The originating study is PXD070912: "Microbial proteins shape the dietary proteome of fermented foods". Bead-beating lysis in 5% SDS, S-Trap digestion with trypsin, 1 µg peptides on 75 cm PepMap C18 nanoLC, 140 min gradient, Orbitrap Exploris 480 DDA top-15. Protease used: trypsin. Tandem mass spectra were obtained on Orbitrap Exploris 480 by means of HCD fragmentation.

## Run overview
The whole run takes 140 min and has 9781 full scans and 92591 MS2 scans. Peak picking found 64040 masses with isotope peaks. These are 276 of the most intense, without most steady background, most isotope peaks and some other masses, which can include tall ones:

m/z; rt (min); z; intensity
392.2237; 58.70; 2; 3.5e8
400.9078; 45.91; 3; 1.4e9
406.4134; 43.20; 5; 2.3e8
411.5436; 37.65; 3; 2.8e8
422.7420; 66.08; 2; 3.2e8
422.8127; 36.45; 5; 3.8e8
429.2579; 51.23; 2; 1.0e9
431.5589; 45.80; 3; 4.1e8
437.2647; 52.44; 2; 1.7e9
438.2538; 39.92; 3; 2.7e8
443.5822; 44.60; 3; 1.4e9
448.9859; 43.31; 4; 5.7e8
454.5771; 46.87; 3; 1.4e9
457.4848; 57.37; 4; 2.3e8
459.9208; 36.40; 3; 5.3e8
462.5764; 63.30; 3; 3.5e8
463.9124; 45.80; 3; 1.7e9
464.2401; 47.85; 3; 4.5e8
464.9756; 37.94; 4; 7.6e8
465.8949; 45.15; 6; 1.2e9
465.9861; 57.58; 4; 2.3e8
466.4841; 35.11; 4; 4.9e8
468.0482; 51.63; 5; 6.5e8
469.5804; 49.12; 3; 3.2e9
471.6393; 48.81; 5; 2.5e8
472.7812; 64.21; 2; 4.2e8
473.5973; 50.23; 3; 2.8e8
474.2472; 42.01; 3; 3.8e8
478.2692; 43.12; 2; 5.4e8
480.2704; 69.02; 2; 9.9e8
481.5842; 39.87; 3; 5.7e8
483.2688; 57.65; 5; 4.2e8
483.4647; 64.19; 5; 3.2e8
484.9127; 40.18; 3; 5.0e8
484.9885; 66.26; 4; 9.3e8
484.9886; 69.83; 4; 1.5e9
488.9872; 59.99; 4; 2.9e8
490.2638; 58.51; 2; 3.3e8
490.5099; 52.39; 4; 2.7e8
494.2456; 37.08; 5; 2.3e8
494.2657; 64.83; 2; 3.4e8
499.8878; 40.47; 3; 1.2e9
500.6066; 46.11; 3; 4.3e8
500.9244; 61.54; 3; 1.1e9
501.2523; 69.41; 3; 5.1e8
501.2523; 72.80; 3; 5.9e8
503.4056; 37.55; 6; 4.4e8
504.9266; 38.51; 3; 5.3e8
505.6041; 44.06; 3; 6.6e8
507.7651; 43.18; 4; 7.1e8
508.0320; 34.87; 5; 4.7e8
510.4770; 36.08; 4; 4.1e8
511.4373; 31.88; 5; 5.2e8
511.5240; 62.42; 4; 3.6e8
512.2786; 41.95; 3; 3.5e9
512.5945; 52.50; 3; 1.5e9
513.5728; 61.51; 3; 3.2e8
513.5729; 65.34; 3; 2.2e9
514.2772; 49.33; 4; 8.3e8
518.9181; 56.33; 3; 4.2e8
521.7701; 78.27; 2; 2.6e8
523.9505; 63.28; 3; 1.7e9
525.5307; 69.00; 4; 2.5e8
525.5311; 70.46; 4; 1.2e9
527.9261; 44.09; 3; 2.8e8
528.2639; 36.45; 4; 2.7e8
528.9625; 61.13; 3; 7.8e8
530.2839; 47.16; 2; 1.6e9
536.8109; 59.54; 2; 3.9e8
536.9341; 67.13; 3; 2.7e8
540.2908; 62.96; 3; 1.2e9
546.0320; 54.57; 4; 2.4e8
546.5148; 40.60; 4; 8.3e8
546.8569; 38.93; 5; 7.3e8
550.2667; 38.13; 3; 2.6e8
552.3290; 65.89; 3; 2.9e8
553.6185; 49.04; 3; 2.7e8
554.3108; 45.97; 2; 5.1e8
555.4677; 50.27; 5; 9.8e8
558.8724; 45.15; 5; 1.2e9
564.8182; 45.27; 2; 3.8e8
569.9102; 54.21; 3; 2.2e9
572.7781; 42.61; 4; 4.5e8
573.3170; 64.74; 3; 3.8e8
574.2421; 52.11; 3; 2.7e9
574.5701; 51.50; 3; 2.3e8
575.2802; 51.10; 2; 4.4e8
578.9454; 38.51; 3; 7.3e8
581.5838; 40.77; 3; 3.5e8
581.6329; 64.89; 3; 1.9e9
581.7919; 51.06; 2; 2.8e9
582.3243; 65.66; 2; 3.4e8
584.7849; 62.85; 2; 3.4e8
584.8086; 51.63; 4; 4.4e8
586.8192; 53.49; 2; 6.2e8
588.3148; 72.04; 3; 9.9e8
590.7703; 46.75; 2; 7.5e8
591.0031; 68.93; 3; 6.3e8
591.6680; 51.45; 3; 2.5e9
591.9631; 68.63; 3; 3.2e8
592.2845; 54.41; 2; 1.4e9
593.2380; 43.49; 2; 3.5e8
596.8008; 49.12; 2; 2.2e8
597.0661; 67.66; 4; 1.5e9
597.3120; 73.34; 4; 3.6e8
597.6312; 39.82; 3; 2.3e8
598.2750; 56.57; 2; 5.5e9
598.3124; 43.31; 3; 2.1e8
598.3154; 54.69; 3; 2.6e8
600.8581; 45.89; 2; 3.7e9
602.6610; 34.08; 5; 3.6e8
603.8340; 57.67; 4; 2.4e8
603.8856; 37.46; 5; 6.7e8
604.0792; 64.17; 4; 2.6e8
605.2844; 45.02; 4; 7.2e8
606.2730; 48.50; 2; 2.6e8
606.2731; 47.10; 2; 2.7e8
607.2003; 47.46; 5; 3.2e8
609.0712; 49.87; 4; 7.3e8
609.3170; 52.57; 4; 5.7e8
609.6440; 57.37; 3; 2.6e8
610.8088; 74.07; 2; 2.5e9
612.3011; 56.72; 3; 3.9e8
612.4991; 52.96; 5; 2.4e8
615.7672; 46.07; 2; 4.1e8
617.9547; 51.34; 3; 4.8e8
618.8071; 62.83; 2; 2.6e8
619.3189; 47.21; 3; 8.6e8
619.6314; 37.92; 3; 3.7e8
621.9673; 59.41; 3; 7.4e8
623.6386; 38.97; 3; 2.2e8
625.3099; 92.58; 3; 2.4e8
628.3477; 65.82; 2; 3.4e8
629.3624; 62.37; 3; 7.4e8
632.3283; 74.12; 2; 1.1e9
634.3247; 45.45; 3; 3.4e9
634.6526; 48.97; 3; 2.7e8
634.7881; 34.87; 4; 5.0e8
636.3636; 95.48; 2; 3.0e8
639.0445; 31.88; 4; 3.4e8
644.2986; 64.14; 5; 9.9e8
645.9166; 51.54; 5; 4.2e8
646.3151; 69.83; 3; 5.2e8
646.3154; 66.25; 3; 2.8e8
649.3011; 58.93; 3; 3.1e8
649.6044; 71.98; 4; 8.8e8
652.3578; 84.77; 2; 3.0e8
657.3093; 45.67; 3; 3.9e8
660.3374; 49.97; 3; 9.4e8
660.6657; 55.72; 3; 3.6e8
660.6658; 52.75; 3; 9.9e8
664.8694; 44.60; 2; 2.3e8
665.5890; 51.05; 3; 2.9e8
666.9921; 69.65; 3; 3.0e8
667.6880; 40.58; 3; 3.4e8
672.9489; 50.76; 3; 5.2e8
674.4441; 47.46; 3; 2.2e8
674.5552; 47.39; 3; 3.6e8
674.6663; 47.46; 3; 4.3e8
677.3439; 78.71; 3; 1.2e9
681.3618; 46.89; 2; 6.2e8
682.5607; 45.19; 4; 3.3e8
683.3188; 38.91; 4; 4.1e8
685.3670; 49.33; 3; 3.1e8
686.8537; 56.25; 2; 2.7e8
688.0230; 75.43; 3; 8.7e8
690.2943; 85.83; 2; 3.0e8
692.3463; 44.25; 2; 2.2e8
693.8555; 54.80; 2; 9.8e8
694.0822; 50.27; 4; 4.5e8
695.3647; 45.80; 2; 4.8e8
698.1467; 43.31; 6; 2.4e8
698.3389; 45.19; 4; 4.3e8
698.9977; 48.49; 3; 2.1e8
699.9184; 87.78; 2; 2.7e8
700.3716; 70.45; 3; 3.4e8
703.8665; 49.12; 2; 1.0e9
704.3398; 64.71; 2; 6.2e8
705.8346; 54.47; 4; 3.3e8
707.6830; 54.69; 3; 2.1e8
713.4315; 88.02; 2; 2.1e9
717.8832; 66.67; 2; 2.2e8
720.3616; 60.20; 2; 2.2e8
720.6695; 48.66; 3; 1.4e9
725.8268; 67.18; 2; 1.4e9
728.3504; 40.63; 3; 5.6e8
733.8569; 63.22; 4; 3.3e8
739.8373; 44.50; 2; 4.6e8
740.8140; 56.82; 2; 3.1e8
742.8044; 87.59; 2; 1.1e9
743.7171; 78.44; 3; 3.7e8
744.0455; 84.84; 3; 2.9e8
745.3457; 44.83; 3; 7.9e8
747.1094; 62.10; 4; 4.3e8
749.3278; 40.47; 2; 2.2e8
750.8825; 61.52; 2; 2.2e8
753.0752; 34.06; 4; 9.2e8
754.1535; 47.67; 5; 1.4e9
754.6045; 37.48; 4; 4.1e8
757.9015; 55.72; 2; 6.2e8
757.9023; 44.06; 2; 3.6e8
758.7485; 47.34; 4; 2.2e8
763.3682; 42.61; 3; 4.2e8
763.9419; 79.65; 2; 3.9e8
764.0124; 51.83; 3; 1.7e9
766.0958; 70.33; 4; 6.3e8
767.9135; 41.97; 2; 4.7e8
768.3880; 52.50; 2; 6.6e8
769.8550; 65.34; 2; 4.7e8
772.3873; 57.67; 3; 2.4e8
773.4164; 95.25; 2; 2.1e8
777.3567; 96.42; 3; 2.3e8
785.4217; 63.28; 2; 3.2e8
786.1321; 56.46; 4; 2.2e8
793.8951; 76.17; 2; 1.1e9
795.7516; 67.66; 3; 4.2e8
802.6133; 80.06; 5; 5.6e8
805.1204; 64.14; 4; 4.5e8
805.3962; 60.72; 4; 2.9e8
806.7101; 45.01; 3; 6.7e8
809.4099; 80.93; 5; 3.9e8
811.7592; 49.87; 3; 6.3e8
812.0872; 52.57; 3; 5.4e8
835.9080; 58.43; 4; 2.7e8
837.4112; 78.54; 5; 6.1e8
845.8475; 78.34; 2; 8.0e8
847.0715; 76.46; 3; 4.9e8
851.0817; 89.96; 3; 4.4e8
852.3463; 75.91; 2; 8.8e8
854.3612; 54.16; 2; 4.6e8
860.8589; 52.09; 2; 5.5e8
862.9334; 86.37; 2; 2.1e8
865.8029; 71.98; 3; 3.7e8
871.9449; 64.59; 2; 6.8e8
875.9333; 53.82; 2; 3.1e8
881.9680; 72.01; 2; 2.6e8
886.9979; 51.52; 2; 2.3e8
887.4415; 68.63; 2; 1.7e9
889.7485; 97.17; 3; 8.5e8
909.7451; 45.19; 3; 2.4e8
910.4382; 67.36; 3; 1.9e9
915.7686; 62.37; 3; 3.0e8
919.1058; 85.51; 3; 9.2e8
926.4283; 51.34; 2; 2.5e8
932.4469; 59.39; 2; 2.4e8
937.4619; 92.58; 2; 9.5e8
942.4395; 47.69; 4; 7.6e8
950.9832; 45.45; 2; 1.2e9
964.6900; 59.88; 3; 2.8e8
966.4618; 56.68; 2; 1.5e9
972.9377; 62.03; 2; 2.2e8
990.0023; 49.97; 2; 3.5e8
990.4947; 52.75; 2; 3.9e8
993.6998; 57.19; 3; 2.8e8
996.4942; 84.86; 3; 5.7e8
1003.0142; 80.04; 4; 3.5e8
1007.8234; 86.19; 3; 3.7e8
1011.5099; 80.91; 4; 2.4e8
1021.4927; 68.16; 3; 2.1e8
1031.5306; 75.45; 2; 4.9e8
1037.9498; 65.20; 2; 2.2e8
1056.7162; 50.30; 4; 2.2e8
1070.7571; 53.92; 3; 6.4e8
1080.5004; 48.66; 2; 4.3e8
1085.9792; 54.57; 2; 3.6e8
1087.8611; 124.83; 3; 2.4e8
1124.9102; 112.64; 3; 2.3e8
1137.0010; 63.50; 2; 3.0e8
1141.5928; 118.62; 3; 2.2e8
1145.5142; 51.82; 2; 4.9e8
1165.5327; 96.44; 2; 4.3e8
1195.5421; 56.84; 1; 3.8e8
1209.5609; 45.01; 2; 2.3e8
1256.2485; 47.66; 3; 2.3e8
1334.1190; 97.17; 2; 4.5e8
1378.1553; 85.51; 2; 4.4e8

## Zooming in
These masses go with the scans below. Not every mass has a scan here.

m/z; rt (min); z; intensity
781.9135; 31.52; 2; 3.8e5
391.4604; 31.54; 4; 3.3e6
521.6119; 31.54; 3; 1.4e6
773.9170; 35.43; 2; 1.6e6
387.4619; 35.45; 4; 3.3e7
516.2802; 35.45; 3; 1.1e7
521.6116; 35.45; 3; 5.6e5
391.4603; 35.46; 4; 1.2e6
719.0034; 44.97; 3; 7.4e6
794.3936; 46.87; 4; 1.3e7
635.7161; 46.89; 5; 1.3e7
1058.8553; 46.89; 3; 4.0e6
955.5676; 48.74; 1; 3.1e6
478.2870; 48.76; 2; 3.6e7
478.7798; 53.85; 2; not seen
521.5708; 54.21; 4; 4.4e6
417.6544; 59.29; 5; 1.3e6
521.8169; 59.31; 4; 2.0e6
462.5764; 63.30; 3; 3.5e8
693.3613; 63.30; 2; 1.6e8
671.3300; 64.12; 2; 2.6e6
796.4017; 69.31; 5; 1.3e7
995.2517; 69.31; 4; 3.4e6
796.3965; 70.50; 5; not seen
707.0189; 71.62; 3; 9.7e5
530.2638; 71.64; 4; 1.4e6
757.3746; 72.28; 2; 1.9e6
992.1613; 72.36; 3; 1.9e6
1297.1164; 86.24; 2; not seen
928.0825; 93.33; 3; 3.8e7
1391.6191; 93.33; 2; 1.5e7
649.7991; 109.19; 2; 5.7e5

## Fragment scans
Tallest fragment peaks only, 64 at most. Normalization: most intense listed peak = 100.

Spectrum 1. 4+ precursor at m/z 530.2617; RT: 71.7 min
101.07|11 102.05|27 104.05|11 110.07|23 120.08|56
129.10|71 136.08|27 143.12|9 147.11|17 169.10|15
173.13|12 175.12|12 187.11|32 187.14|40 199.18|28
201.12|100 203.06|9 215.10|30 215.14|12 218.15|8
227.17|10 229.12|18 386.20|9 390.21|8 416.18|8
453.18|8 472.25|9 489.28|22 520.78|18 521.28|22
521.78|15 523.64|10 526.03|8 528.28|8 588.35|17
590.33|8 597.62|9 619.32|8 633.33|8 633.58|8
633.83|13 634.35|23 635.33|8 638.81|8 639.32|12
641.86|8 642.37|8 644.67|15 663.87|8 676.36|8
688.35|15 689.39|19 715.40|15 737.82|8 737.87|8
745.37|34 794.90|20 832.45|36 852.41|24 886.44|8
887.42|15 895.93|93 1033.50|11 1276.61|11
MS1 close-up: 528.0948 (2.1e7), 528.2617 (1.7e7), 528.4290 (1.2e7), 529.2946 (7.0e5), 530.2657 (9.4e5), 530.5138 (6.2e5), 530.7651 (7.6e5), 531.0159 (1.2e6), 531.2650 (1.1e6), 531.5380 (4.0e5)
Ranked matches:
- VDISDVNVDKFDDKYFAK, 0.90
Annotated peaks:
- imm(F), 120.08
- y1-H2O+, 129.10
- imm(Y), 136.08
- y1+, 147.11
- a2+, 187.11
- y2-NH3+, 201.12
- internal-SD, 203.06
- b2+, 215.10
- y2+, 218.15
- internal-DI, 229.12
- y6++, 386.20
- internal-SDVN, 416.18
- y4+, 528.28
- y15+++, 597.62
- y16+++, 635.33
- y10++, 638.81
- y11++, 688.35
- y12++, 745.37
- y13++, 794.90
- y14++, 852.41
- y7+, 886.44
- y15-NH3++, 887.42
- y15++, 895.93
- y8+, 1033.50
- y10+, 1276.61

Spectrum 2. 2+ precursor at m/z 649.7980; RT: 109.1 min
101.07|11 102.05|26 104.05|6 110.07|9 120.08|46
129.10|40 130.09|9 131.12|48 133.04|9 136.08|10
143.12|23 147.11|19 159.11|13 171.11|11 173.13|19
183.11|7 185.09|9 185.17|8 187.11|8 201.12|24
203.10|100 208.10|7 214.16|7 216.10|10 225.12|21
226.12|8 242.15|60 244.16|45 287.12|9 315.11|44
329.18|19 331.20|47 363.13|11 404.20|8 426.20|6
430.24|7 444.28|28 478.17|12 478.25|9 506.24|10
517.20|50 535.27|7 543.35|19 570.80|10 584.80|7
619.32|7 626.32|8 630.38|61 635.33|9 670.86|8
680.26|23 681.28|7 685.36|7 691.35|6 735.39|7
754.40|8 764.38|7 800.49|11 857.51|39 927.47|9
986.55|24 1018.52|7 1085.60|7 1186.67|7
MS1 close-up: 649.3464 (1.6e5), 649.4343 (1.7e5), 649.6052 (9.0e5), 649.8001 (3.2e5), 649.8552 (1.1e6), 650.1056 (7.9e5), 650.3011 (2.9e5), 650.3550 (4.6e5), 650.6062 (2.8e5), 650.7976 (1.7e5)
Ranked matches:
- GIFGMIYPGC[Carbamidomethyl]PS, 0.99
Annotated peaks:
- imm(M), 104.05
- imm(F), 120.08
- imm(C(cam)), 133.04
- imm(Y), 136.08
- a2+, 143.12
- b2+, 171.11
- y2-H2O+, 185.09
- y2+, 203.10
- internal-PGC[Carbamidomethyl], 315.11
- y3+, 363.13
- internal-YPGC[Carbamidomethyl], 478.17
- b5+, 506.24
- y5+, 517.20
- b6+, 619.32
- y6+, 680.26
- b7-H2O+, 764.38

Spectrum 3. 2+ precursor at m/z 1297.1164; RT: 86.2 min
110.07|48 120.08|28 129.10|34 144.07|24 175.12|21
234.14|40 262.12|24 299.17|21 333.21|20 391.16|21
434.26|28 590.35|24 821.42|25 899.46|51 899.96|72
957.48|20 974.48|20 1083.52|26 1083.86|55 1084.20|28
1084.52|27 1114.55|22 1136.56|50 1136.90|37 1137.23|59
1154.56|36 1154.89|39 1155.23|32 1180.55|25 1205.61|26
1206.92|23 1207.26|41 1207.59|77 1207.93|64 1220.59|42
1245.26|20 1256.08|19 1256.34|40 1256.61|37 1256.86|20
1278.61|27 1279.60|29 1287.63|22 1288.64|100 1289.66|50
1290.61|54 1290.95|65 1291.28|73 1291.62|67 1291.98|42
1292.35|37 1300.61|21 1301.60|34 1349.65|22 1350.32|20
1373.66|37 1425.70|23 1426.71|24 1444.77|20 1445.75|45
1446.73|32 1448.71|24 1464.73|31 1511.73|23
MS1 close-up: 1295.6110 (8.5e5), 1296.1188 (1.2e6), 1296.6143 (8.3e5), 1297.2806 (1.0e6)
Ranked matches: not identified

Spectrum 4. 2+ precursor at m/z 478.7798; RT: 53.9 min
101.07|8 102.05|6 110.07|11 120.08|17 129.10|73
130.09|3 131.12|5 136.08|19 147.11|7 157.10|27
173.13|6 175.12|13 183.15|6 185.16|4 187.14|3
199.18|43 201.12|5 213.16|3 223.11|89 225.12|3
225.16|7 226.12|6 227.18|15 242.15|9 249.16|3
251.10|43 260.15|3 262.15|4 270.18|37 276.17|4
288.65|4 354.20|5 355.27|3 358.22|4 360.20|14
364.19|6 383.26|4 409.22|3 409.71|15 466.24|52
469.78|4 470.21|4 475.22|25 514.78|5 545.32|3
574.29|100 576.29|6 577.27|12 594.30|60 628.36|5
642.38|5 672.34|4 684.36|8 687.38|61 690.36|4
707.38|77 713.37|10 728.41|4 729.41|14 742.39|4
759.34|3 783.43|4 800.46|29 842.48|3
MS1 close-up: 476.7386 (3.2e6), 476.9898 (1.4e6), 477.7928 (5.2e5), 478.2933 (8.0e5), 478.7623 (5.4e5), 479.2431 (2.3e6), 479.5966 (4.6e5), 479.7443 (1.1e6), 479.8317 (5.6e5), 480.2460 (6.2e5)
Ranked matches:
- GVLIVN[Deamidated]NAR, 0.99
Annotated peaks:
- a2+, 129.10
- b2+, 157.10
- y1+, 175.12
- b3+, 270.18
- a4+, 355.27
- y3+, 360.20
- b4+, 383.26
- y4+, 475.22
- y5+, 574.29
- y6+, 687.38
- y7-NH3+, 783.43
- y7+, 800.46

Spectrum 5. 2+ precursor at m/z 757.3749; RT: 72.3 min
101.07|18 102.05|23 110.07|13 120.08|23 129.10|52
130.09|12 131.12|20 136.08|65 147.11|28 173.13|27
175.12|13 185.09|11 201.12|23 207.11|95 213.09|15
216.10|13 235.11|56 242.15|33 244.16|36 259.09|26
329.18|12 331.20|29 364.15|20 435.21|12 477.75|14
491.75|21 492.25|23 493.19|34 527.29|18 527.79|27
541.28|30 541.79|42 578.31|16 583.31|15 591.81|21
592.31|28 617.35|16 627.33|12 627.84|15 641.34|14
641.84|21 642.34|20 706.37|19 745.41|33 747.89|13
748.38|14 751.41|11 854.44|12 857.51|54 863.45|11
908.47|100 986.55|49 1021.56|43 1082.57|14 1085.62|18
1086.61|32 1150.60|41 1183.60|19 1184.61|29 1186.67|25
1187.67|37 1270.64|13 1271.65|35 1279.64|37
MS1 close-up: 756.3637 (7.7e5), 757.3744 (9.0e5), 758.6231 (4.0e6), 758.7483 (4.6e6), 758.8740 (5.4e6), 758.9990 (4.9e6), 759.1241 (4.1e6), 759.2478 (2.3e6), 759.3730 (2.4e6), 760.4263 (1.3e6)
Ranked matches:
- AYEEIYQEDLIK, 0.99
Annotated peaks:
- imm(Q), 101.07
- imm(E), 102.05
- y1-H2O+, 129.10
- y1-NH3+, 130.09
- imm(Y), 136.08
- y1+, 147.11
- a2+, 207.11
- b2+, 235.11
- b3+, 364.15
- b4+, 493.19
- y5+, 617.35
- y6+, 745.41
- y7+, 908.47
- y8+, 1021.56
- y9+, 1150.60
- y10+, 1279.64

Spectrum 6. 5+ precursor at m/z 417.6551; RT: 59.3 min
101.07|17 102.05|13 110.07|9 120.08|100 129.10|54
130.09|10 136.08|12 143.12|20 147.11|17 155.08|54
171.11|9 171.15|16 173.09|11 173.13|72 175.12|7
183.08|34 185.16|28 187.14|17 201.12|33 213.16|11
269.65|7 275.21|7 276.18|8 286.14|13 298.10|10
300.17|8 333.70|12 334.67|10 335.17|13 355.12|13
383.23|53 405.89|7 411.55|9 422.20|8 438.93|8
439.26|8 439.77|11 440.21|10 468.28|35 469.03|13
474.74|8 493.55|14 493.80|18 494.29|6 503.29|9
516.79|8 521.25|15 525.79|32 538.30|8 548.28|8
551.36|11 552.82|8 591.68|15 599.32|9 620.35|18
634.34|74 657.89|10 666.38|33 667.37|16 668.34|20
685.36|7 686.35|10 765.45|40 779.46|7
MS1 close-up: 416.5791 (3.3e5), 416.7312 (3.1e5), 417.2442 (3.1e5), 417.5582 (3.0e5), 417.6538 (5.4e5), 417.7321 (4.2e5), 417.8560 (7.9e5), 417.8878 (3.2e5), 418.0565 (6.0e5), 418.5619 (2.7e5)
Ranked matches:
- LVVSKN[Deamidated]KPLVVQFQKLDK, 0.60
Annotated peaks:
- imm(Q), 101.07
- imm(F), 120.08
- y1-H2O+, 129.10
- y1-NH3+, 130.09
- y1+, 147.11
- a2+, 185.16
- b2+, 213.16
- y11+++, 438.93
- y11+++ isotope, 439.26
- y8-H2O++, 494.29
- y8++, 503.29
- y9++, 552.82
- y15+++, 591.68
- y11++, 657.89
- y13++, 779.46

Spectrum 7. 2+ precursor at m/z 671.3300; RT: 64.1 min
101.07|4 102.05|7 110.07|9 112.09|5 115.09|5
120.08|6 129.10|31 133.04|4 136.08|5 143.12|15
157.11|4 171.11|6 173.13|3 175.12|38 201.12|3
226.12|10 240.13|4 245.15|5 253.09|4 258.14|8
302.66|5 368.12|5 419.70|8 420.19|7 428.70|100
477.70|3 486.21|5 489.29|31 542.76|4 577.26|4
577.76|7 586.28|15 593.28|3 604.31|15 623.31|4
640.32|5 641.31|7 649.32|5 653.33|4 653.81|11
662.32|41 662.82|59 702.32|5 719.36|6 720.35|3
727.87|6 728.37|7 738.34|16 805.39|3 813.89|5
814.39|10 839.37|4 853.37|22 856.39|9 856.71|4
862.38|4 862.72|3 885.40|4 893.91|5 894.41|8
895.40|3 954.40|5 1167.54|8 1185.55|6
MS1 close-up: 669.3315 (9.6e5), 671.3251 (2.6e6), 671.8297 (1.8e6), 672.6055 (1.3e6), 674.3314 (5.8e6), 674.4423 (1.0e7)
Ranked matches:
- GISIDHDDGTRR, 0.99
Annotated peaks:
- imm(H), 110.07
- imm(R-NH3), 112.09
- a2+, 143.12
- y1-H2O+, 157.11
- b2+, 171.11
- internal-IS-CO, 173.13
- y1+, 175.12
- internal-IS, 201.12
- b3-H2O+, 240.13
- internal-DH, 253.09
- b3+, 258.14
- internal-DHD, 368.12
- y7-H2O++, 419.70
- y7-NH3++, 420.19
- y7++, 428.70
- y8-NH3++, 477.70
- y8++, 486.21
- y4+, 489.29
- y9++, 542.76
- y10-NH3++, 577.76
- y10++, 586.28
- y5+, 604.31
- b6+, 623.31
- p-H2O++, 662.32
- p-NH3++, 662.82
- y6-NH3+, 702.32
- b7+, 738.34
- y7-NH3+, 839.37
- b8+, 853.37
- y8-NH3+, 954.40
- b11+, 1167.54

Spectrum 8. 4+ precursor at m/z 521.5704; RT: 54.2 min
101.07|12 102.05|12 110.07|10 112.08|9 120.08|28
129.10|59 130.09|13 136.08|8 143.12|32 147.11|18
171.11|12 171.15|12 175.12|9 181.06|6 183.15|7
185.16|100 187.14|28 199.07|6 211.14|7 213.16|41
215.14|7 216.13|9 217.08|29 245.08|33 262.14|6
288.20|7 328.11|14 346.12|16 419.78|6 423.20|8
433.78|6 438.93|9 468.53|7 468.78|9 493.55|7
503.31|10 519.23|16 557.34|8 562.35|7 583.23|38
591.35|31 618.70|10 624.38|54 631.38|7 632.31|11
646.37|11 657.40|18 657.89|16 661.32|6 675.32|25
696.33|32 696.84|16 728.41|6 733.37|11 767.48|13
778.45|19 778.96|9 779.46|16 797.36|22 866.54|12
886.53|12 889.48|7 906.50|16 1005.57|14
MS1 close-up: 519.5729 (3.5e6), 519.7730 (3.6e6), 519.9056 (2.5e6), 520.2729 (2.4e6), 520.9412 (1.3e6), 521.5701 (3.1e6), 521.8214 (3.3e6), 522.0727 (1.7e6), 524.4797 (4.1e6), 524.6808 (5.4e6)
Ranked matches:
- LVVSKNKPLVVQFQKLDK, 0.99
Annotated peaks:
- imm(Q), 101.07
- imm(F), 120.08
- y1-H2O+, 129.10
- y1-NH3+, 130.09
- y1+, 147.11
- internal-PL-CO, 183.15
- a2+, 185.16
- internal-PL, 211.14
- b2+, 213.16
- internal-SK, 216.13
- y2+, 262.14
- b8++, 433.78
- y11+++, 438.93
- y16++++, 468.53
- y16++++ isotope, 468.78
- y14+++, 562.35
- y15+++, 591.35
- y16+++, 624.38
- y5+, 631.38
- y17+++, 657.40
- y11++, 657.89
- y6+, 778.45
- y13++, 778.96
- y13++ isotope, 779.46
- b8+, 866.54
- y15++, 886.53
- y7-NH3+, 889.48
- y7+, 906.50
- y8+, 1005.57

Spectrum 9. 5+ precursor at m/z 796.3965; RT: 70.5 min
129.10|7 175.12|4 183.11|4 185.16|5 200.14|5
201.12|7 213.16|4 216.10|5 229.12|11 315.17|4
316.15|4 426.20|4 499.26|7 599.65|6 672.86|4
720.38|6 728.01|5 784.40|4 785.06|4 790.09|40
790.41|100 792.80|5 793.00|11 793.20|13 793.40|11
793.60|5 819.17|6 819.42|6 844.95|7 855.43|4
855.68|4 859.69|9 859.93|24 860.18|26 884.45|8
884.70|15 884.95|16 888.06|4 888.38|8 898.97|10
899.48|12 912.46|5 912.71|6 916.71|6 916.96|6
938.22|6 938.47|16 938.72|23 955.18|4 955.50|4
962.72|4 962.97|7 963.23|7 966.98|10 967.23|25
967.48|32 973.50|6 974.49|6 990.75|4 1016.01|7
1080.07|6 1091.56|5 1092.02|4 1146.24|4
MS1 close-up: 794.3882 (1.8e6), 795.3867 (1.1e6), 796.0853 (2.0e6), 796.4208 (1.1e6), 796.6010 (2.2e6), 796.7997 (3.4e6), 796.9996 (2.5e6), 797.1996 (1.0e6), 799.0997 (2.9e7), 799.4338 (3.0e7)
Ranked matches:
- LDSQVYGDHTSQITKEHLEPNLEGLTVDEAIQNKR, 0.60
Annotated peaks:
- y1+, 175.12
- a2+, 201.12
- b2+, 229.12
- b3+, 316.15
- b4-H2O+, 426.20
- y16+++, 599.65
- b19+++, 728.01
- p-H2O^5, 792.80
- p-NH3^5, 793.00
- p-NH3^5 isotope, 793.20
- p-NH3^5 2nd isotope, 793.40
- p-NH3^5 3rd isotope, 793.60
- y8-H2O+, 955.50
- y8+, 973.50
- y19-NH3++, 1080.07
- y29+++, 1091.56

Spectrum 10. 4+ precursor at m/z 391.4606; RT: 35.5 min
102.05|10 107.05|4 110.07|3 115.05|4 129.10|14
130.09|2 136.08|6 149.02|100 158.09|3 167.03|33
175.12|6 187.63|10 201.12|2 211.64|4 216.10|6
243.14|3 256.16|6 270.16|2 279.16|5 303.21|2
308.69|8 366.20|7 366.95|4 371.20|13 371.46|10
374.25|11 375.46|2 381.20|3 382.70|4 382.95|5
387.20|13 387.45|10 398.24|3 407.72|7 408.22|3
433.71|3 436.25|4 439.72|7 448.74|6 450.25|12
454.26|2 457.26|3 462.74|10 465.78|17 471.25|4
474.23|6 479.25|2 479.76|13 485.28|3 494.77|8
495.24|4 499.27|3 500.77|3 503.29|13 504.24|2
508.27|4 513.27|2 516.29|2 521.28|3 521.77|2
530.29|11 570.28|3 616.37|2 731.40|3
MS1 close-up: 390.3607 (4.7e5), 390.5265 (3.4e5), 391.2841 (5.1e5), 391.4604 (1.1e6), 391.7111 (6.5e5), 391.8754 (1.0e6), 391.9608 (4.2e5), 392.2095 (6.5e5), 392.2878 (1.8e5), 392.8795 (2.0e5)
Ranked matches:
- KKVEAEM[Oxidation]DLEAKR, 0.99
Annotated peaks:
- imm(E), 102.05
- b2++, 129.10
- y1-NH3+, 158.09
- y1+, 175.12
- y3++, 187.63
- y4-H2O++, 243.14
- b5-NH3++, 270.16
- y2+, 303.21
- y5++, 308.69
- y3+, 374.25
- p-CH4SO++++, 375.46
- p-NH3++++, 387.20
- p-NH3++++ isotope, 387.45
- y7-CH4SO++, 407.72
- y7++, 439.72
- b8++, 474.23
- y4-H2O+, 485.28
- y8-H2O++, 495.24
- y4+, 503.29
- y8++, 504.24
- y5+, 616.37
- y6+, 731.40

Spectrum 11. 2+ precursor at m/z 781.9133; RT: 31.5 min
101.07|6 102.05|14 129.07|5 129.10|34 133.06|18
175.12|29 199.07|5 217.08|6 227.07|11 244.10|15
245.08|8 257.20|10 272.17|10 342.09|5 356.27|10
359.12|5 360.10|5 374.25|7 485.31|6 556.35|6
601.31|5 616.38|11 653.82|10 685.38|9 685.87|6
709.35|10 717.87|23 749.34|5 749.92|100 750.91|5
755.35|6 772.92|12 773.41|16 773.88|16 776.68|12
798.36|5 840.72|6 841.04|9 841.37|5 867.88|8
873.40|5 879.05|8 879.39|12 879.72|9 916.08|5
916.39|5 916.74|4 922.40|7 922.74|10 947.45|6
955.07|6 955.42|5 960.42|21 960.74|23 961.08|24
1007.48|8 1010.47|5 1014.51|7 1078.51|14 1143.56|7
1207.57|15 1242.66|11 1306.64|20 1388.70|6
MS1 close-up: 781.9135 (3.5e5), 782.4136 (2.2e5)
The same neutral mass as scan 10, at another charge, but 4 min earlier. The peaks in common include that scan's y1+, y3+ and y5+.
Ranked matches:
- KKVEAEM[Oxidation]DLEAKR, 0.99
Annotated peaks:
- imm(E), 102.05
- y1+, 175.12
- b2+, 257.20
- b3+, 356.27
- y3+, 374.25
- b4+, 485.31
- b5+, 556.35
- y5+, 616.38
- y11++, 653.82
- b6+, 685.38
- y12-CH4SO++, 685.87
- y12-NH3++, 709.35
- y12++, 717.87
- p-CH4SO++, 749.92
- p-H2O++, 772.92
- p-NH3++, 773.41
- b8+, 947.45
- y8+, 1007.48
- y9+, 1078.51
- y10-CH4SO+, 1143.56
- y10+, 1207.57
- y11+, 1306.64
- b12+, 1388.70

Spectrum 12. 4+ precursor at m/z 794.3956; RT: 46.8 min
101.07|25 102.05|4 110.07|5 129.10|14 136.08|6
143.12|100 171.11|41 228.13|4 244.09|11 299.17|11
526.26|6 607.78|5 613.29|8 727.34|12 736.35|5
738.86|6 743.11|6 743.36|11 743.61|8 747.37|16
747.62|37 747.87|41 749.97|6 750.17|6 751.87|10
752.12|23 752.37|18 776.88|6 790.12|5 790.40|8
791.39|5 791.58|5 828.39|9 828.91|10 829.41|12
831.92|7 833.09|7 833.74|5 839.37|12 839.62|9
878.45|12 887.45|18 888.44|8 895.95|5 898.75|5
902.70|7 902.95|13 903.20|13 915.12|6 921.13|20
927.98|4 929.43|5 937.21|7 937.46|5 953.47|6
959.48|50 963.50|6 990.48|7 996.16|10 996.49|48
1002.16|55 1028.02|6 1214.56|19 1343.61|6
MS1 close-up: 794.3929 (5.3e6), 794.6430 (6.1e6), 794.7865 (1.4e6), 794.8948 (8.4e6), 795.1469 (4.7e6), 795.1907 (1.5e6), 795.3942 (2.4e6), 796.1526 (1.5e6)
Ranked matches:
- AVQDTYENAKEAVVGKKEPSTTTNSYSTR, 0.99
Annotated peaks:
- imm(Q), 101.07
- imm(E), 102.05
- imm(Y), 136.08
- a2+, 143.12
- b2+, 171.11
- internal-VQ, 228.13
- internal-QD, 244.09
- b3+, 299.17
- y4+, 526.26
- y11++, 607.78
- y5+, 613.29
- y6+, 727.34
- y13++, 736.35
- y27++++, 751.87
- y27++++ isotope, 752.12
- y27++++ 2nd isotope, 752.37
- y14-H2O++, 791.39
- y7+, 828.39
- y15++, 828.91
- y15++ isotope, 829.41
- y23+++, 833.09
- y16++, 878.45
- y24+++, 887.45
- y25+++, 921.13
- y17++, 927.98
- y8+, 929.43
- y26+++, 959.48
- y18++, 963.50
- y27+++, 1002.16
- y19++, 1028.02
- y11+, 1214.56
- y12+, 1343.61

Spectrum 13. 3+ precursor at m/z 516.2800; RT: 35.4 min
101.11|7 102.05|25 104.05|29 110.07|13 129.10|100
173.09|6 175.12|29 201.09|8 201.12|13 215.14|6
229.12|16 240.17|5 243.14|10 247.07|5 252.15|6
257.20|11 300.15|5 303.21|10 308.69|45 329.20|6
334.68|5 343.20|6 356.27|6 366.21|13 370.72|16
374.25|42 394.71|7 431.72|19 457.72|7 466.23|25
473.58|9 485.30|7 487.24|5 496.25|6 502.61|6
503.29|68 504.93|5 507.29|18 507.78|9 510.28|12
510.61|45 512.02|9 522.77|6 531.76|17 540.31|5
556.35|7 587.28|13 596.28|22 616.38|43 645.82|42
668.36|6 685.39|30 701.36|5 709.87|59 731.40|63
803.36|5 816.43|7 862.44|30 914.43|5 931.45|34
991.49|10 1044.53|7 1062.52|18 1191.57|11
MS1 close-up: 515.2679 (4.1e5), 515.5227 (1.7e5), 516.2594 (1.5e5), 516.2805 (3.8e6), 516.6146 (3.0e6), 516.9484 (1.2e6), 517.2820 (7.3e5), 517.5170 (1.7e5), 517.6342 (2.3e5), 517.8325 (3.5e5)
Against scan 11, the neutral mass is about 15.99 Da lighter. The peaks in common include scan 11's b2+, b3+, b5+, b6+, y1+, y3+ and y5+. Moved by the same mass, divided by the ion's charge: scan 11's b8+ to 931.45, y8+ to 991.49, y9+ to 1062.52, y10+ to 1191.57, y11++ to 645.82.
Ranked matches:
- KKVEAEMDLEAKR, 0.99
Annotated peaks:
- a1+, 101.11
- imm(E), 102.05
- imm(M), 104.05
- b2++, 129.10
- internal-EA-CO, 173.09
- y1+, 175.12
- internal-EA, 201.09
- internal-VE-CO, 201.12
- internal-VE, 229.12
- b2-NH3+, 240.17
- y4-H2O++, 243.14
- internal-MD, 247.07
- y4++, 252.15
- b2+, 257.20
- internal-VEA, 300.15
- y2+, 303.21
- y5++, 308.69
- b6-NH3++, 334.68
- b6++, 343.20
- b3+, 356.27
- y6++, 366.21
- y3+, 374.25
- y7++, 431.72
- b8-NH3++, 457.72
- b8++, 466.23
- y12+++, 473.58
- y8-H2O++, 487.24
- y8++, 496.25
- y4+, 503.29
- p-H2O+++, 510.28
- p-NH3+++, 510.61
- b9++, 522.77
- y9++, 531.76
- b5+, 556.35
- y10-H2O++, 587.28
- y10++, 596.28
- y5+, 616.38
- y11++, 645.82
- b6-NH3+, 668.36
- b6+, 685.39
- y12-NH3++, 701.36
- y12++, 709.87
- y6+, 731.40
- b7+, 816.43
- y7+, 862.44
- b8-NH3+, 914.43
- b8+, 931.45
- y8+, 991.49
- b9+, 1044.53
- y9+, 1062.52
- y10+, 1191.57

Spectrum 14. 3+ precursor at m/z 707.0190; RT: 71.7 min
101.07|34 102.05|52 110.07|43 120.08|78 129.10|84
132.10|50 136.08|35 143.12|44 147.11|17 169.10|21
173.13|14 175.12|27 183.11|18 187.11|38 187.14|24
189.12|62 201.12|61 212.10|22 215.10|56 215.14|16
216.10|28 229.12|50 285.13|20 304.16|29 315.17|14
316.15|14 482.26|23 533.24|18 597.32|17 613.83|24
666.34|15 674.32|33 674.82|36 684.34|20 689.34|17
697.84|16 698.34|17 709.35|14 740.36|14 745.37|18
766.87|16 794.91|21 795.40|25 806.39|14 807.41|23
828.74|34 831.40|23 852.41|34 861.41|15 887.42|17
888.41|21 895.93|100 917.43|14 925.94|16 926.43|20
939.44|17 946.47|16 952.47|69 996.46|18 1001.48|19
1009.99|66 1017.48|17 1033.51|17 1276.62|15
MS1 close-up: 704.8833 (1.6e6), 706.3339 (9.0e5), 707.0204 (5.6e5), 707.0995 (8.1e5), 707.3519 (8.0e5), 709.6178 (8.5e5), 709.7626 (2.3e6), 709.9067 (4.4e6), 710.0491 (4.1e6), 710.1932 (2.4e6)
Ranked matches:
- VDISDVNVDKFDDKYFAK at M+1, 0.99
Annotated peaks:
- imm(F), 120.08
- y1-H2O+, 129.10
- imm(Y), 136.08
- y1+, 147.11
- y3++, 183.11
- a2+, 187.11
- y2-NH3+, 201.12
- b2+, 215.10
- internal-DIS, 316.15
- b12++, 674.32
- b12++ isotope, 674.82
- y12++, 745.37
- y13++, 794.91
- y14++, 852.41
- y15-NH3++, 887.42
- y15++, 895.93
- b9-H2O+, 939.44
- y16++, 952.47
- y17-NH3++, 1001.48
- y17++, 1009.99
- y8+, 1033.51
- y10+, 1276.62

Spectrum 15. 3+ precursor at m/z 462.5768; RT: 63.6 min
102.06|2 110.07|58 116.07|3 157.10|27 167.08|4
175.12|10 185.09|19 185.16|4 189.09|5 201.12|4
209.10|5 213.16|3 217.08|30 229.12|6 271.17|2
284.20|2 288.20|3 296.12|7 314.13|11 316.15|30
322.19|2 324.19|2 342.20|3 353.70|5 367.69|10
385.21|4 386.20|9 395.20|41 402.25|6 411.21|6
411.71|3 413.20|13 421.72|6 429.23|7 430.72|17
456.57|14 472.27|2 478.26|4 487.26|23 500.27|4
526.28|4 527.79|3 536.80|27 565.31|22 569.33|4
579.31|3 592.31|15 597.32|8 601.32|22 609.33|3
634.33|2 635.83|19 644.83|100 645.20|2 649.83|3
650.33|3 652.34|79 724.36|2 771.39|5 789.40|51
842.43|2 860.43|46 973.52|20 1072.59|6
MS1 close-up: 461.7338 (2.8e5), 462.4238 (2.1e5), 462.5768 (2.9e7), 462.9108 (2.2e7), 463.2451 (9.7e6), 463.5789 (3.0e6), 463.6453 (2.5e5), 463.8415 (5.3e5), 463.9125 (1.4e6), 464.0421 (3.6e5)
Ranked matches:
- PSEVLAHSYNLR, 0.99
Annotated peaks:
- imm(E), 102.06
- imm(H), 110.07
- a2+, 157.10
- b2-H2O+, 167.08
- y1+, 175.12
- b2+, 185.09
- internal-VL-CO, 185.16
- internal-SE-CO, 189.09
- internal-EV-CO, 201.12
- internal-AH, 209.10
- internal-VL, 213.16
- internal-SE, 217.08
- internal-EV, 229.12
- y2-NH3+, 271.17
- internal-VLA, 284.20
- y2+, 288.20
- b3-H2O+, 296.12
- b3+, 314.13
- internal-SEV, 316.15
- internal-LAH, 322.19
- internal-EVL-H2O, 324.19
- internal-EVL, 342.20
- b7++, 367.69
- y6-H2O++, 386.20
- y6++, 395.20
- b8++, 411.21
- b4+, 413.20
- y7-H2O++, 421.72
- internal-SEVL, 429.23
- y7++, 430.72
- p-H2O+++, 456.57
- y8-H2O++, 478.26
- y8++, 487.26
- y9-H2O++, 527.79
- y9++, 536.80
- y4+, 565.31
- a6+, 569.33
- b6-H2O+, 579.31
- y10-H2O++, 592.31
- b6+, 597.32
- y10++, 601.32
- y5-H2O+, 634.33
- y11-H2O++, 635.83
- y11++, 644.83
- y5+, 652.34
- y6-H2O+, 771.39
- y6+, 789.40
- y7-H2O+, 842.43
- y7+, 860.43
- y8+, 973.52
- y9+, 1072.59

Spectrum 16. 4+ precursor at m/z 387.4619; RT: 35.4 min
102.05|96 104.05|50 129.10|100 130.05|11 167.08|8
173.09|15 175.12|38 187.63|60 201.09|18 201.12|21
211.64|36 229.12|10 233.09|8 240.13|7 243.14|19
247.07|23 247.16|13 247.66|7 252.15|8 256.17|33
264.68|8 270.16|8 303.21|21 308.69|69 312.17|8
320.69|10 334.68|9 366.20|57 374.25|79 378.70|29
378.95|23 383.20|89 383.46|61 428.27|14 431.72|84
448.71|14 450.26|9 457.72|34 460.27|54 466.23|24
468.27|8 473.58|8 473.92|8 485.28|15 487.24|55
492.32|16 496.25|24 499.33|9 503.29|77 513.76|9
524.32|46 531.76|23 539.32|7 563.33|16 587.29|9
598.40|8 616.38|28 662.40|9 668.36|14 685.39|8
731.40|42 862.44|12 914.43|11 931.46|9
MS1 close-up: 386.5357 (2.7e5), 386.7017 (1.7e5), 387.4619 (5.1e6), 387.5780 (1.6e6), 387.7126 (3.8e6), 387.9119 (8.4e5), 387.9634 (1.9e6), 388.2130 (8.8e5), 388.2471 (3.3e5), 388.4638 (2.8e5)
The same neutral mass as scan 13, in a different charge state and at about the same time. Shared peaks include scan 13's y5++, y6+, y6++, y7+, y7++, y8++, y9++ and y12+++.
Ranked matches:
- KKVEAEMDLEAKR, 0.99
Annotated peaks:
- imm(E), 102.05
- imm(M), 104.05
- b2++, 129.10
- internal-EA-CO, 173.09
- y1+, 175.12
- y3++, 187.63
- internal-EA, 201.09
- internal-VE-CO, 201.12
- internal-VE, 229.12
- y4-H2O++, 243.14
- internal-MD, 247.07
- y4++, 252.15
- b5-NH3++, 270.16
- y2+, 303.21
- y5++, 308.69
- b6-NH3++, 334.68
- y6++, 366.20
- y3+, 374.25
- p-NH3++++, 383.20
- p-NH3++++ isotope, 383.46
- y7++, 431.72
- b8-NH3++, 457.72
- b8++, 466.23
- y12+++, 473.58
- y12+++ isotope, 473.92
- y4-H2O+, 485.28
- y8-H2O++, 487.24
- y8++, 496.25
- y4+, 503.29
- y9++, 531.76
- b5-NH3+, 539.32
- b10++, 587.29
- y5+, 616.38
- b6-NH3+, 668.36
- b6+, 685.39
- y6+, 731.40
- y7+, 862.44
- b8-NH3+, 914.43
- b8+, 931.46

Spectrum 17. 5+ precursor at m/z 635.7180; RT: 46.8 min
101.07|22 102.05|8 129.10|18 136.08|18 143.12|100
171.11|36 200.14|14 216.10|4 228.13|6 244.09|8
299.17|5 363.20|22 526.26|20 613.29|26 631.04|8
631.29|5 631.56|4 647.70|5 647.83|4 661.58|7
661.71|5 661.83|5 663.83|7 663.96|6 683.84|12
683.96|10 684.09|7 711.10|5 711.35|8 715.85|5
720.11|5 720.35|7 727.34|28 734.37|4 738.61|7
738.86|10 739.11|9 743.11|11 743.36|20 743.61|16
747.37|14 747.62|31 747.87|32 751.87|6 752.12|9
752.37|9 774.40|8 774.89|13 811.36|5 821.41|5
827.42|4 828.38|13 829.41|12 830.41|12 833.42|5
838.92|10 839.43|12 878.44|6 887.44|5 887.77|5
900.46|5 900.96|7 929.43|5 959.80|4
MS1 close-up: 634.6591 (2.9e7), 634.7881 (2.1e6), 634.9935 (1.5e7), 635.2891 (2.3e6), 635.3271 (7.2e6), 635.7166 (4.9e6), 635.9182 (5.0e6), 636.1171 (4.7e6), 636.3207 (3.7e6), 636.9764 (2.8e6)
Same neutral mass as scan 12, at another charge and at about the same time. Shared peaks include that scan's b3+, y4+, y5+, y6+, y7+, y8+, y16++ and y24+++.
Ranked matches:
- AVQDTYENAKEAVVGKKEPSTTTNSYSTR, 0.90
Annotated peaks:
- imm(Q), 101.07
- imm(E), 102.05
- imm(Y), 136.08
- a2+, 143.12
- b2+, 171.11
- b3+, 299.17
- y3+, 363.20
- y4+, 526.26
- y5+, 613.29
- y6+, 727.34
- y7-NH3+, 811.36
- y7+, 828.38
- y16++, 878.44
- y24+++, 887.44
- y8+, 929.43

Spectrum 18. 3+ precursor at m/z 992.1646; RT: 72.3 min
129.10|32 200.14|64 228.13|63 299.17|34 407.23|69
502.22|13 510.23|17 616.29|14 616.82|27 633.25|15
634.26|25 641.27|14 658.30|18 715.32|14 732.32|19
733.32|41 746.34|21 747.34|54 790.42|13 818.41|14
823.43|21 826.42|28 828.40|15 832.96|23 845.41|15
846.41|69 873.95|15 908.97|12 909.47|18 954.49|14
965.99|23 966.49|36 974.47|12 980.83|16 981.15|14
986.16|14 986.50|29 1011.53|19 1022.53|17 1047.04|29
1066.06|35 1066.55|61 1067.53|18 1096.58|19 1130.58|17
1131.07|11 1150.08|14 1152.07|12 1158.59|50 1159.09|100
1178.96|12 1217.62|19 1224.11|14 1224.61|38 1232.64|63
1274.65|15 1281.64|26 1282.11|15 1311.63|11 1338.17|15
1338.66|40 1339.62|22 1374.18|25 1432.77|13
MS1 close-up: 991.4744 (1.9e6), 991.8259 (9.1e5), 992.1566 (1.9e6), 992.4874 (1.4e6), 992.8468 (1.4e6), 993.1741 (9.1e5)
Ranked matches:
- NLANNMGQSLNAGNAASLPGKC[Carbamidomethyl]GVNIPYK at M+1, 0.85
Annotated peaks:
- y1-H2O+, 129.10
- a2+, 200.14
- b2+, 228.13
- b3+, 299.17
- y3+, 407.23
- b5-NH3+, 510.23
- y11++, 616.82
- b6-NH3+, 641.27
- b6+, 658.30
- b7+, 715.32
- y18++, 908.97
- y18++ isotope, 909.47
- y19++, 965.99
- y19++ isotope, 966.49
- p-NH3+++, 986.16
- p-NH3+++ isotope, 986.50
- y20++, 1022.53
- y21++, 1066.06
- y23-NH3++, 1150.08
- y23++, 1158.59
- y23++ isotope, 1159.09
- y24++, 1224.11
- y24++ isotope, 1224.61
- y11+, 1232.64
- y26++, 1338.17
- y26++ isotope, 1338.66
- y13+, 1432.77

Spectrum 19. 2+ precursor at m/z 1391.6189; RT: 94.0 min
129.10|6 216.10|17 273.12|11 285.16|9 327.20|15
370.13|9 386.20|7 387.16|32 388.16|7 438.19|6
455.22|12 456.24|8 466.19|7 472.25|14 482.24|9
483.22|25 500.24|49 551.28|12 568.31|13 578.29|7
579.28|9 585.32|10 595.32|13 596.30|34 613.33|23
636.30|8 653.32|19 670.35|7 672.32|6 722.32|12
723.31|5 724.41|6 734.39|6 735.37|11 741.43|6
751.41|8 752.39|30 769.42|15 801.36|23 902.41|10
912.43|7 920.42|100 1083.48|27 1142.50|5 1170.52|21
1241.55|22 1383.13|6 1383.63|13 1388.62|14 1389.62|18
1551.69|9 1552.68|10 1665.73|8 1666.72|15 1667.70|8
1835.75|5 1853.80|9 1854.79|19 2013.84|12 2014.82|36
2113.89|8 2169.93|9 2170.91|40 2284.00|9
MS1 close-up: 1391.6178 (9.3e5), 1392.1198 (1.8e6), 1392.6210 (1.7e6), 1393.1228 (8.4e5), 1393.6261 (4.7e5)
Ranked matches:
- NTGNLLGVC[Carbamidomethyl]GMNYFASYPTKEESET, 0.99
Annotated peaks:
- b2+, 216.10
- b3+, 273.12
- internal-GNL, 285.16
- internal-PTK, 327.20
- b4-NH3+, 370.13
- internal-TGNL, 386.20
- b4+, 387.16
- a5+, 472.25
- b5-H2O+, 482.24
- b5-NH3+, 483.22
- b5+, 500.24
- b6-H2O+, 595.32
- b6-NH3+, 596.30
- b6+, 613.33
- b7-NH3+, 653.32
- b7+, 670.35
- internal-PTKEES, 672.32
- y6+, 722.32
- a8+, 741.43
- b8-H2O+, 751.41
- b8-NH3+, 752.39
- b8+, 769.42
- y8-H2O+, 902.41
- b9-NH3+, 912.43
- y8+, 920.42
- y9+, 1083.48
- y10+, 1170.52
- y11+, 1241.55
- y12+, 1388.62
- y12+ isotope, 1389.62
- y13+, 1551.69
- y14+, 1665.73
- y14+ isotope, 1666.72
- y16+, 1853.80
- y16+ isotope, 1854.79
- y19+, 2169.93

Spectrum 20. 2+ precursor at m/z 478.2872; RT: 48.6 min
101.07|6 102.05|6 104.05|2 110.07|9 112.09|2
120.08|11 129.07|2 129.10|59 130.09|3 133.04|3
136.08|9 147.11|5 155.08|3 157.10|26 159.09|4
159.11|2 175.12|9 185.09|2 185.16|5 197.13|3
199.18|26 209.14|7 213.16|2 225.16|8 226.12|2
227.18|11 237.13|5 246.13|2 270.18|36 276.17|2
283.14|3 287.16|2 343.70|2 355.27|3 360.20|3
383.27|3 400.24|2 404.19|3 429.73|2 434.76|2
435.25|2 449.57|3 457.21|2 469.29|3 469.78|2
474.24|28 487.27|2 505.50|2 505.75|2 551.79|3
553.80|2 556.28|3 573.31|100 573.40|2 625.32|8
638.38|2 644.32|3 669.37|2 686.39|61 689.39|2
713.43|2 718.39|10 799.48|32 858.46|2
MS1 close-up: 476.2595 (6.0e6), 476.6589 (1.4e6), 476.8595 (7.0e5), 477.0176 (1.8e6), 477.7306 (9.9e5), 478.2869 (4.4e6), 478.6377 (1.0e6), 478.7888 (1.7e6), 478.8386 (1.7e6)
Against scan 4, the neutral mass is about 0.99 Da lighter. The peaks in common include that scan's b2+, b3+, b4+, y1+ and y3+. Moved by the same mass: that scan's y4+ to 474.24, y5+ to 573.31, y6+ to 686.39, y7+ to 799.48.
Ranked matches:
- GVLIVNNAR, 0.99
Annotated peaks:
- imm(R-NH3), 112.09
- a2+, 129.10
- b2+, 157.10
- y1+, 175.12
- internal-VL-CO, 185.16
- internal-LI-CO, 199.18
- internal-VL, 213.16
- internal-LI, 227.18
- b3+, 270.18
- y5++, 287.16
- y6++, 343.70
- a4+, 355.27
- y3+, 360.20
- b4+, 383.27
- y7++, 400.24
- y4-NH3+, 457.21
- y4+, 474.24
- y5-NH3+, 556.28
- y5+, 573.31
- y6-NH3+, 669.37
- y6+, 686.39
- y7+, 799.48

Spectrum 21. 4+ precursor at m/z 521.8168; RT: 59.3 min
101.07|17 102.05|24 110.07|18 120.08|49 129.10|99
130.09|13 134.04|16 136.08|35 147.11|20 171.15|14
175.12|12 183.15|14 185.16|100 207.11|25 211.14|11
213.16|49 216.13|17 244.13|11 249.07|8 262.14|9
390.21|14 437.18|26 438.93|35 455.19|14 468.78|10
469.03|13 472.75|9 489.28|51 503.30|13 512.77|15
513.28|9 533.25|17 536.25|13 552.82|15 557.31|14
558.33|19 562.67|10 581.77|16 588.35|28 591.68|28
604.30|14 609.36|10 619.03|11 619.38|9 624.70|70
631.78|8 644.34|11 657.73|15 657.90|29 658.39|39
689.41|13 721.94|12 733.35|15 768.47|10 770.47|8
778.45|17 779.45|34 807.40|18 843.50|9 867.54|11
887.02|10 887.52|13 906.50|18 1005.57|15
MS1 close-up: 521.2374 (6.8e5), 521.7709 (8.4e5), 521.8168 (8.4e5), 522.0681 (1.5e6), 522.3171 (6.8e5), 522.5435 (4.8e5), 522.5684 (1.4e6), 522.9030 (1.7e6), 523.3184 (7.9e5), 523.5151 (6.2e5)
Against scan 8, the neutral mass is about 0.99 Da heavier. Recurring here: that scan's b2+, y1+, y2+, y6+, y7+, y8+, y11++ and y11+++. Shifted by that mass, divided by the ion's charge: that scan's b8+ to 867.54, y13++ to 779.45, y14+++ to 562.67, y15++ to 887.02, y15+++ to 591.68.
Ranked matches:
- LVVSKN[Deamidated]KPLVVQFQKLDK, 0.98
Annotated peaks:
- imm(Q), 101.07
- imm(F), 120.08
- y1-H2O+, 129.10
- y1-NH3+, 130.09
- y1+, 147.11
- internal-PL-CO, 183.15
- a2+, 185.16
- internal-PL, 211.14
- b2+, 213.16
- internal-SK, 216.13
- y2-H2O+, 244.13
- y2+, 262.14
- y11+++, 438.93
- y16++++, 468.78
- y16++++ isotope, 469.03
- y9++, 552.82
- y14+++, 562.67
- y15+++, 591.68
- y10++, 609.36
- y16+++, 624.70
- y17+++, 657.73
- y11++, 657.90
- y11++ isotope, 658.39
- y12++, 721.94
- b7+, 770.47
- y6+, 778.45
- y13++, 779.45
- y14++, 843.50
- b8+, 867.54
- y15++, 887.02
- y15++ isotope, 887.52
- y7+, 906.50
- y8+, 1005.57

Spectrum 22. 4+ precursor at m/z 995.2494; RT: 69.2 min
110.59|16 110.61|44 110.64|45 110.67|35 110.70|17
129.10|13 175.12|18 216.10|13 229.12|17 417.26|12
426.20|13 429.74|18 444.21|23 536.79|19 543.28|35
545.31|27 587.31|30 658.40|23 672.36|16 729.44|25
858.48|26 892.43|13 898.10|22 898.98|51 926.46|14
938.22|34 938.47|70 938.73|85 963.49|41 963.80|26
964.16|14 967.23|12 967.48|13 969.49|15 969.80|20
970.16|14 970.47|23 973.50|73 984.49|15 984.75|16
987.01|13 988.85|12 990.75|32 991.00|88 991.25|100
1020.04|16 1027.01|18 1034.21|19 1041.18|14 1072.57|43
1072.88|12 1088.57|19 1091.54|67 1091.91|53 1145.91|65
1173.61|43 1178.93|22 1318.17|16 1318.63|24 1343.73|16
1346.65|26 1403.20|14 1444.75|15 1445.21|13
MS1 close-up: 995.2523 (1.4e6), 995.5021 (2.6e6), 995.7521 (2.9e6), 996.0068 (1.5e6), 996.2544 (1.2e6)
Ranked matches:
- LDSQVYGDHTSQITKEHLEPNLEGLTVDEAIQNKR, 0.99
Annotated peaks:
- y1+, 175.12
- internal-SQ, 216.10
- b2+, 229.12
- y3+, 417.26
- b4-H2O+, 426.20
- y7++, 429.74
- b4+, 444.21
- y9++, 536.79
- b5+, 543.28
- y4+, 545.31
- y10++, 587.31
- y5+, 658.40
- y12++, 672.36
- y6+, 729.44
- y7+, 858.48
- b24+++, 898.10
- y16++, 898.98
- y33++++, 938.22
- y33++++ isotope, 938.47
- y33++++ 2nd isotope, 938.73
- y17++, 963.49
- b26+++, 969.49
- b17++, 970.47
- y8+, 973.50
- p-H2O++++, 990.75
- p-NH3++++, 991.00
- p-NH3++++ isotope, 991.25
- y18++, 1020.04
- b18++, 1027.01
- y27+++, 1034.21
- y9+, 1072.57
- y19++, 1088.57
- y30+++, 1145.91
- y10+, 1173.61
- y31+++, 1178.93
- y12+, 1343.73
- b24++, 1346.65
- b25++, 1403.20
- b26-NH3++, 1445.21

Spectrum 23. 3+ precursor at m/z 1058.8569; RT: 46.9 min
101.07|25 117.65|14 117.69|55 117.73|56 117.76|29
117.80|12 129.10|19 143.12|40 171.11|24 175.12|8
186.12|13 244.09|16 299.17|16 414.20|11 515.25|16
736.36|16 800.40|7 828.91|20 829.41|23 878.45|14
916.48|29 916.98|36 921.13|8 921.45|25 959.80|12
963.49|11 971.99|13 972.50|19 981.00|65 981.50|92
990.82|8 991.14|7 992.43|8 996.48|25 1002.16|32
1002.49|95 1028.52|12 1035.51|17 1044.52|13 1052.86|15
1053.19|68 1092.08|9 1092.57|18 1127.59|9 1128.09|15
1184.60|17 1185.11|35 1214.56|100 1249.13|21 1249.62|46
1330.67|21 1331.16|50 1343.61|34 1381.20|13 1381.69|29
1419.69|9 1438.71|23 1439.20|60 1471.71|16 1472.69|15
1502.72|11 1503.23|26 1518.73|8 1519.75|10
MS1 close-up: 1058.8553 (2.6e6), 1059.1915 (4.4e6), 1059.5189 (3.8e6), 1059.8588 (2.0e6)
The same neutral mass as scan 12, at another charge and at about the same time. The peaks in common include that scan's b3+, y11+, y12+, y13++, y15++, y16++, y18++ and y27+++.
Ranked matches:
- AVQDTYENAKEAVVGKKEPSTTTNSYSTR, 0.99
Annotated peaks:
- imm(Q), 101.07
- a2+, 143.12
- b2+, 171.11
- y1+, 175.12
- internal-GK, 186.12
- internal-QD, 244.09
- b3+, 299.17
- b4+, 414.20
- b5+, 515.25
- y13++, 736.36
- y14++, 800.40
- y15++, 828.91
- y15++ isotope, 829.41
- y16++, 878.45
- b17++, 916.48
- b17++ isotope, 916.98
- y18++, 963.49
- b18-H2O++, 971.99
- b18-NH3++, 972.50
- b18++, 981.00
- b18++ isotope, 981.50
- b9+, 992.43
- y27+++, 1002.16
- y27+++ isotope, 1002.49
- p-H2O+++, 1052.86
- p-NH3+++, 1053.19
- y20++, 1092.08
- y21++, 1127.59
- y21++ isotope, 1128.09
- y22++, 1184.60
- y22++ isotope, 1185.11
- y11+, 1214.56
- y23++, 1249.13
- y23++ isotope, 1249.62
- y24++, 1330.67
- y24++ isotope, 1331.16
- y12+, 1343.61
- y25++, 1381.20
- y25++ isotope, 1381.69
- b13+, 1419.69
- y26++, 1438.71
- y26++ isotope, 1439.20
- y13+, 1471.71
- y27++, 1502.72
- y27++ isotope, 1503.23
- b14+, 1518.73

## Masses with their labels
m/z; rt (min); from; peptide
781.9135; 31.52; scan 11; KKVEAEM[Oxidation]DLEAKR
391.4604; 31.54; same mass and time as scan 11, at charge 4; KKVEAEM[Oxidation]DLEAKR
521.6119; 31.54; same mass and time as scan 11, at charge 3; KKVEAEM[Oxidation]DLEAKR
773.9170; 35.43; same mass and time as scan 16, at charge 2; KKVEAEMDLEAKR
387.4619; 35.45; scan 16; KKVEAEMDLEAKR
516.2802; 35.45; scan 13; KKVEAEMDLEAKR
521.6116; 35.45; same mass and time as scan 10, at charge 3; KKVEAEM[Oxidation]DLEAKR
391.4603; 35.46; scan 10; KKVEAEM[Oxidation]DLEAKR
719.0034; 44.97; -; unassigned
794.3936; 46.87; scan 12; AVQDTYENAKEAVVGKKEPSTTTNSYSTR
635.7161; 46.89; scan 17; AVQDTYENAKEAVVGKKEPSTTTNSYSTR
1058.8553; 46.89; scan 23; AVQDTYENAKEAVVGKKEPSTTTNSYSTR
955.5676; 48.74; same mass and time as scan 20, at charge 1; GVLIVNNAR
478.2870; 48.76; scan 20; GVLIVNNAR
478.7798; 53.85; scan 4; GVLIVN[Deamidated]NAR
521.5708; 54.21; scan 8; LVVSKNKPLVVQFQKLDK
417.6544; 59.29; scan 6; LVVSKN[Deamidated]KPLVVQFQKLDK (uncertain)
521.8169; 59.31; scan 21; LVVSKN[Deamidated]KPLVVQFQKLDK
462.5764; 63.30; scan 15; PSEVLAHSYNLR
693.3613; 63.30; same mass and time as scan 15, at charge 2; PSEVLAHSYNLR
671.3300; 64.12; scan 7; GISIDHDDGTRR
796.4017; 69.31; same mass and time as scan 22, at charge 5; LDSQVYGDHTSQITKEHLEPNLEGLTVDEAIQNKR
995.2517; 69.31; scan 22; LDSQVYGDHTSQITKEHLEPNLEGLTVDEAIQNKR
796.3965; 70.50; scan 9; LDSQVYGDHTSQITKEHLEPNLEGLTVDEAIQNKR (uncertain)
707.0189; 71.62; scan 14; VDISDVNVDKFDDKYFAK at M+1
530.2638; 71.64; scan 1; VDISDVNVDKFDDKYFAK
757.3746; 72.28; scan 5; AYEEIYQEDLIK
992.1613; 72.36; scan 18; NLANNMGQSLNAGNAASLPGKC[Carbamidomethyl]GVNIPYK at M+1
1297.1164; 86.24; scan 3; unassigned
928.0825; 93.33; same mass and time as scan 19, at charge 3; NTGNLLGVC[Carbamidomethyl]GMNYFASYPTKEESET
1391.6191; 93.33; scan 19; NTGNLLGVC[Carbamidomethyl]GMNYFASYPTKEESET
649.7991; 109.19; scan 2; GIFGMIYPGC[Carbamidomethyl]PS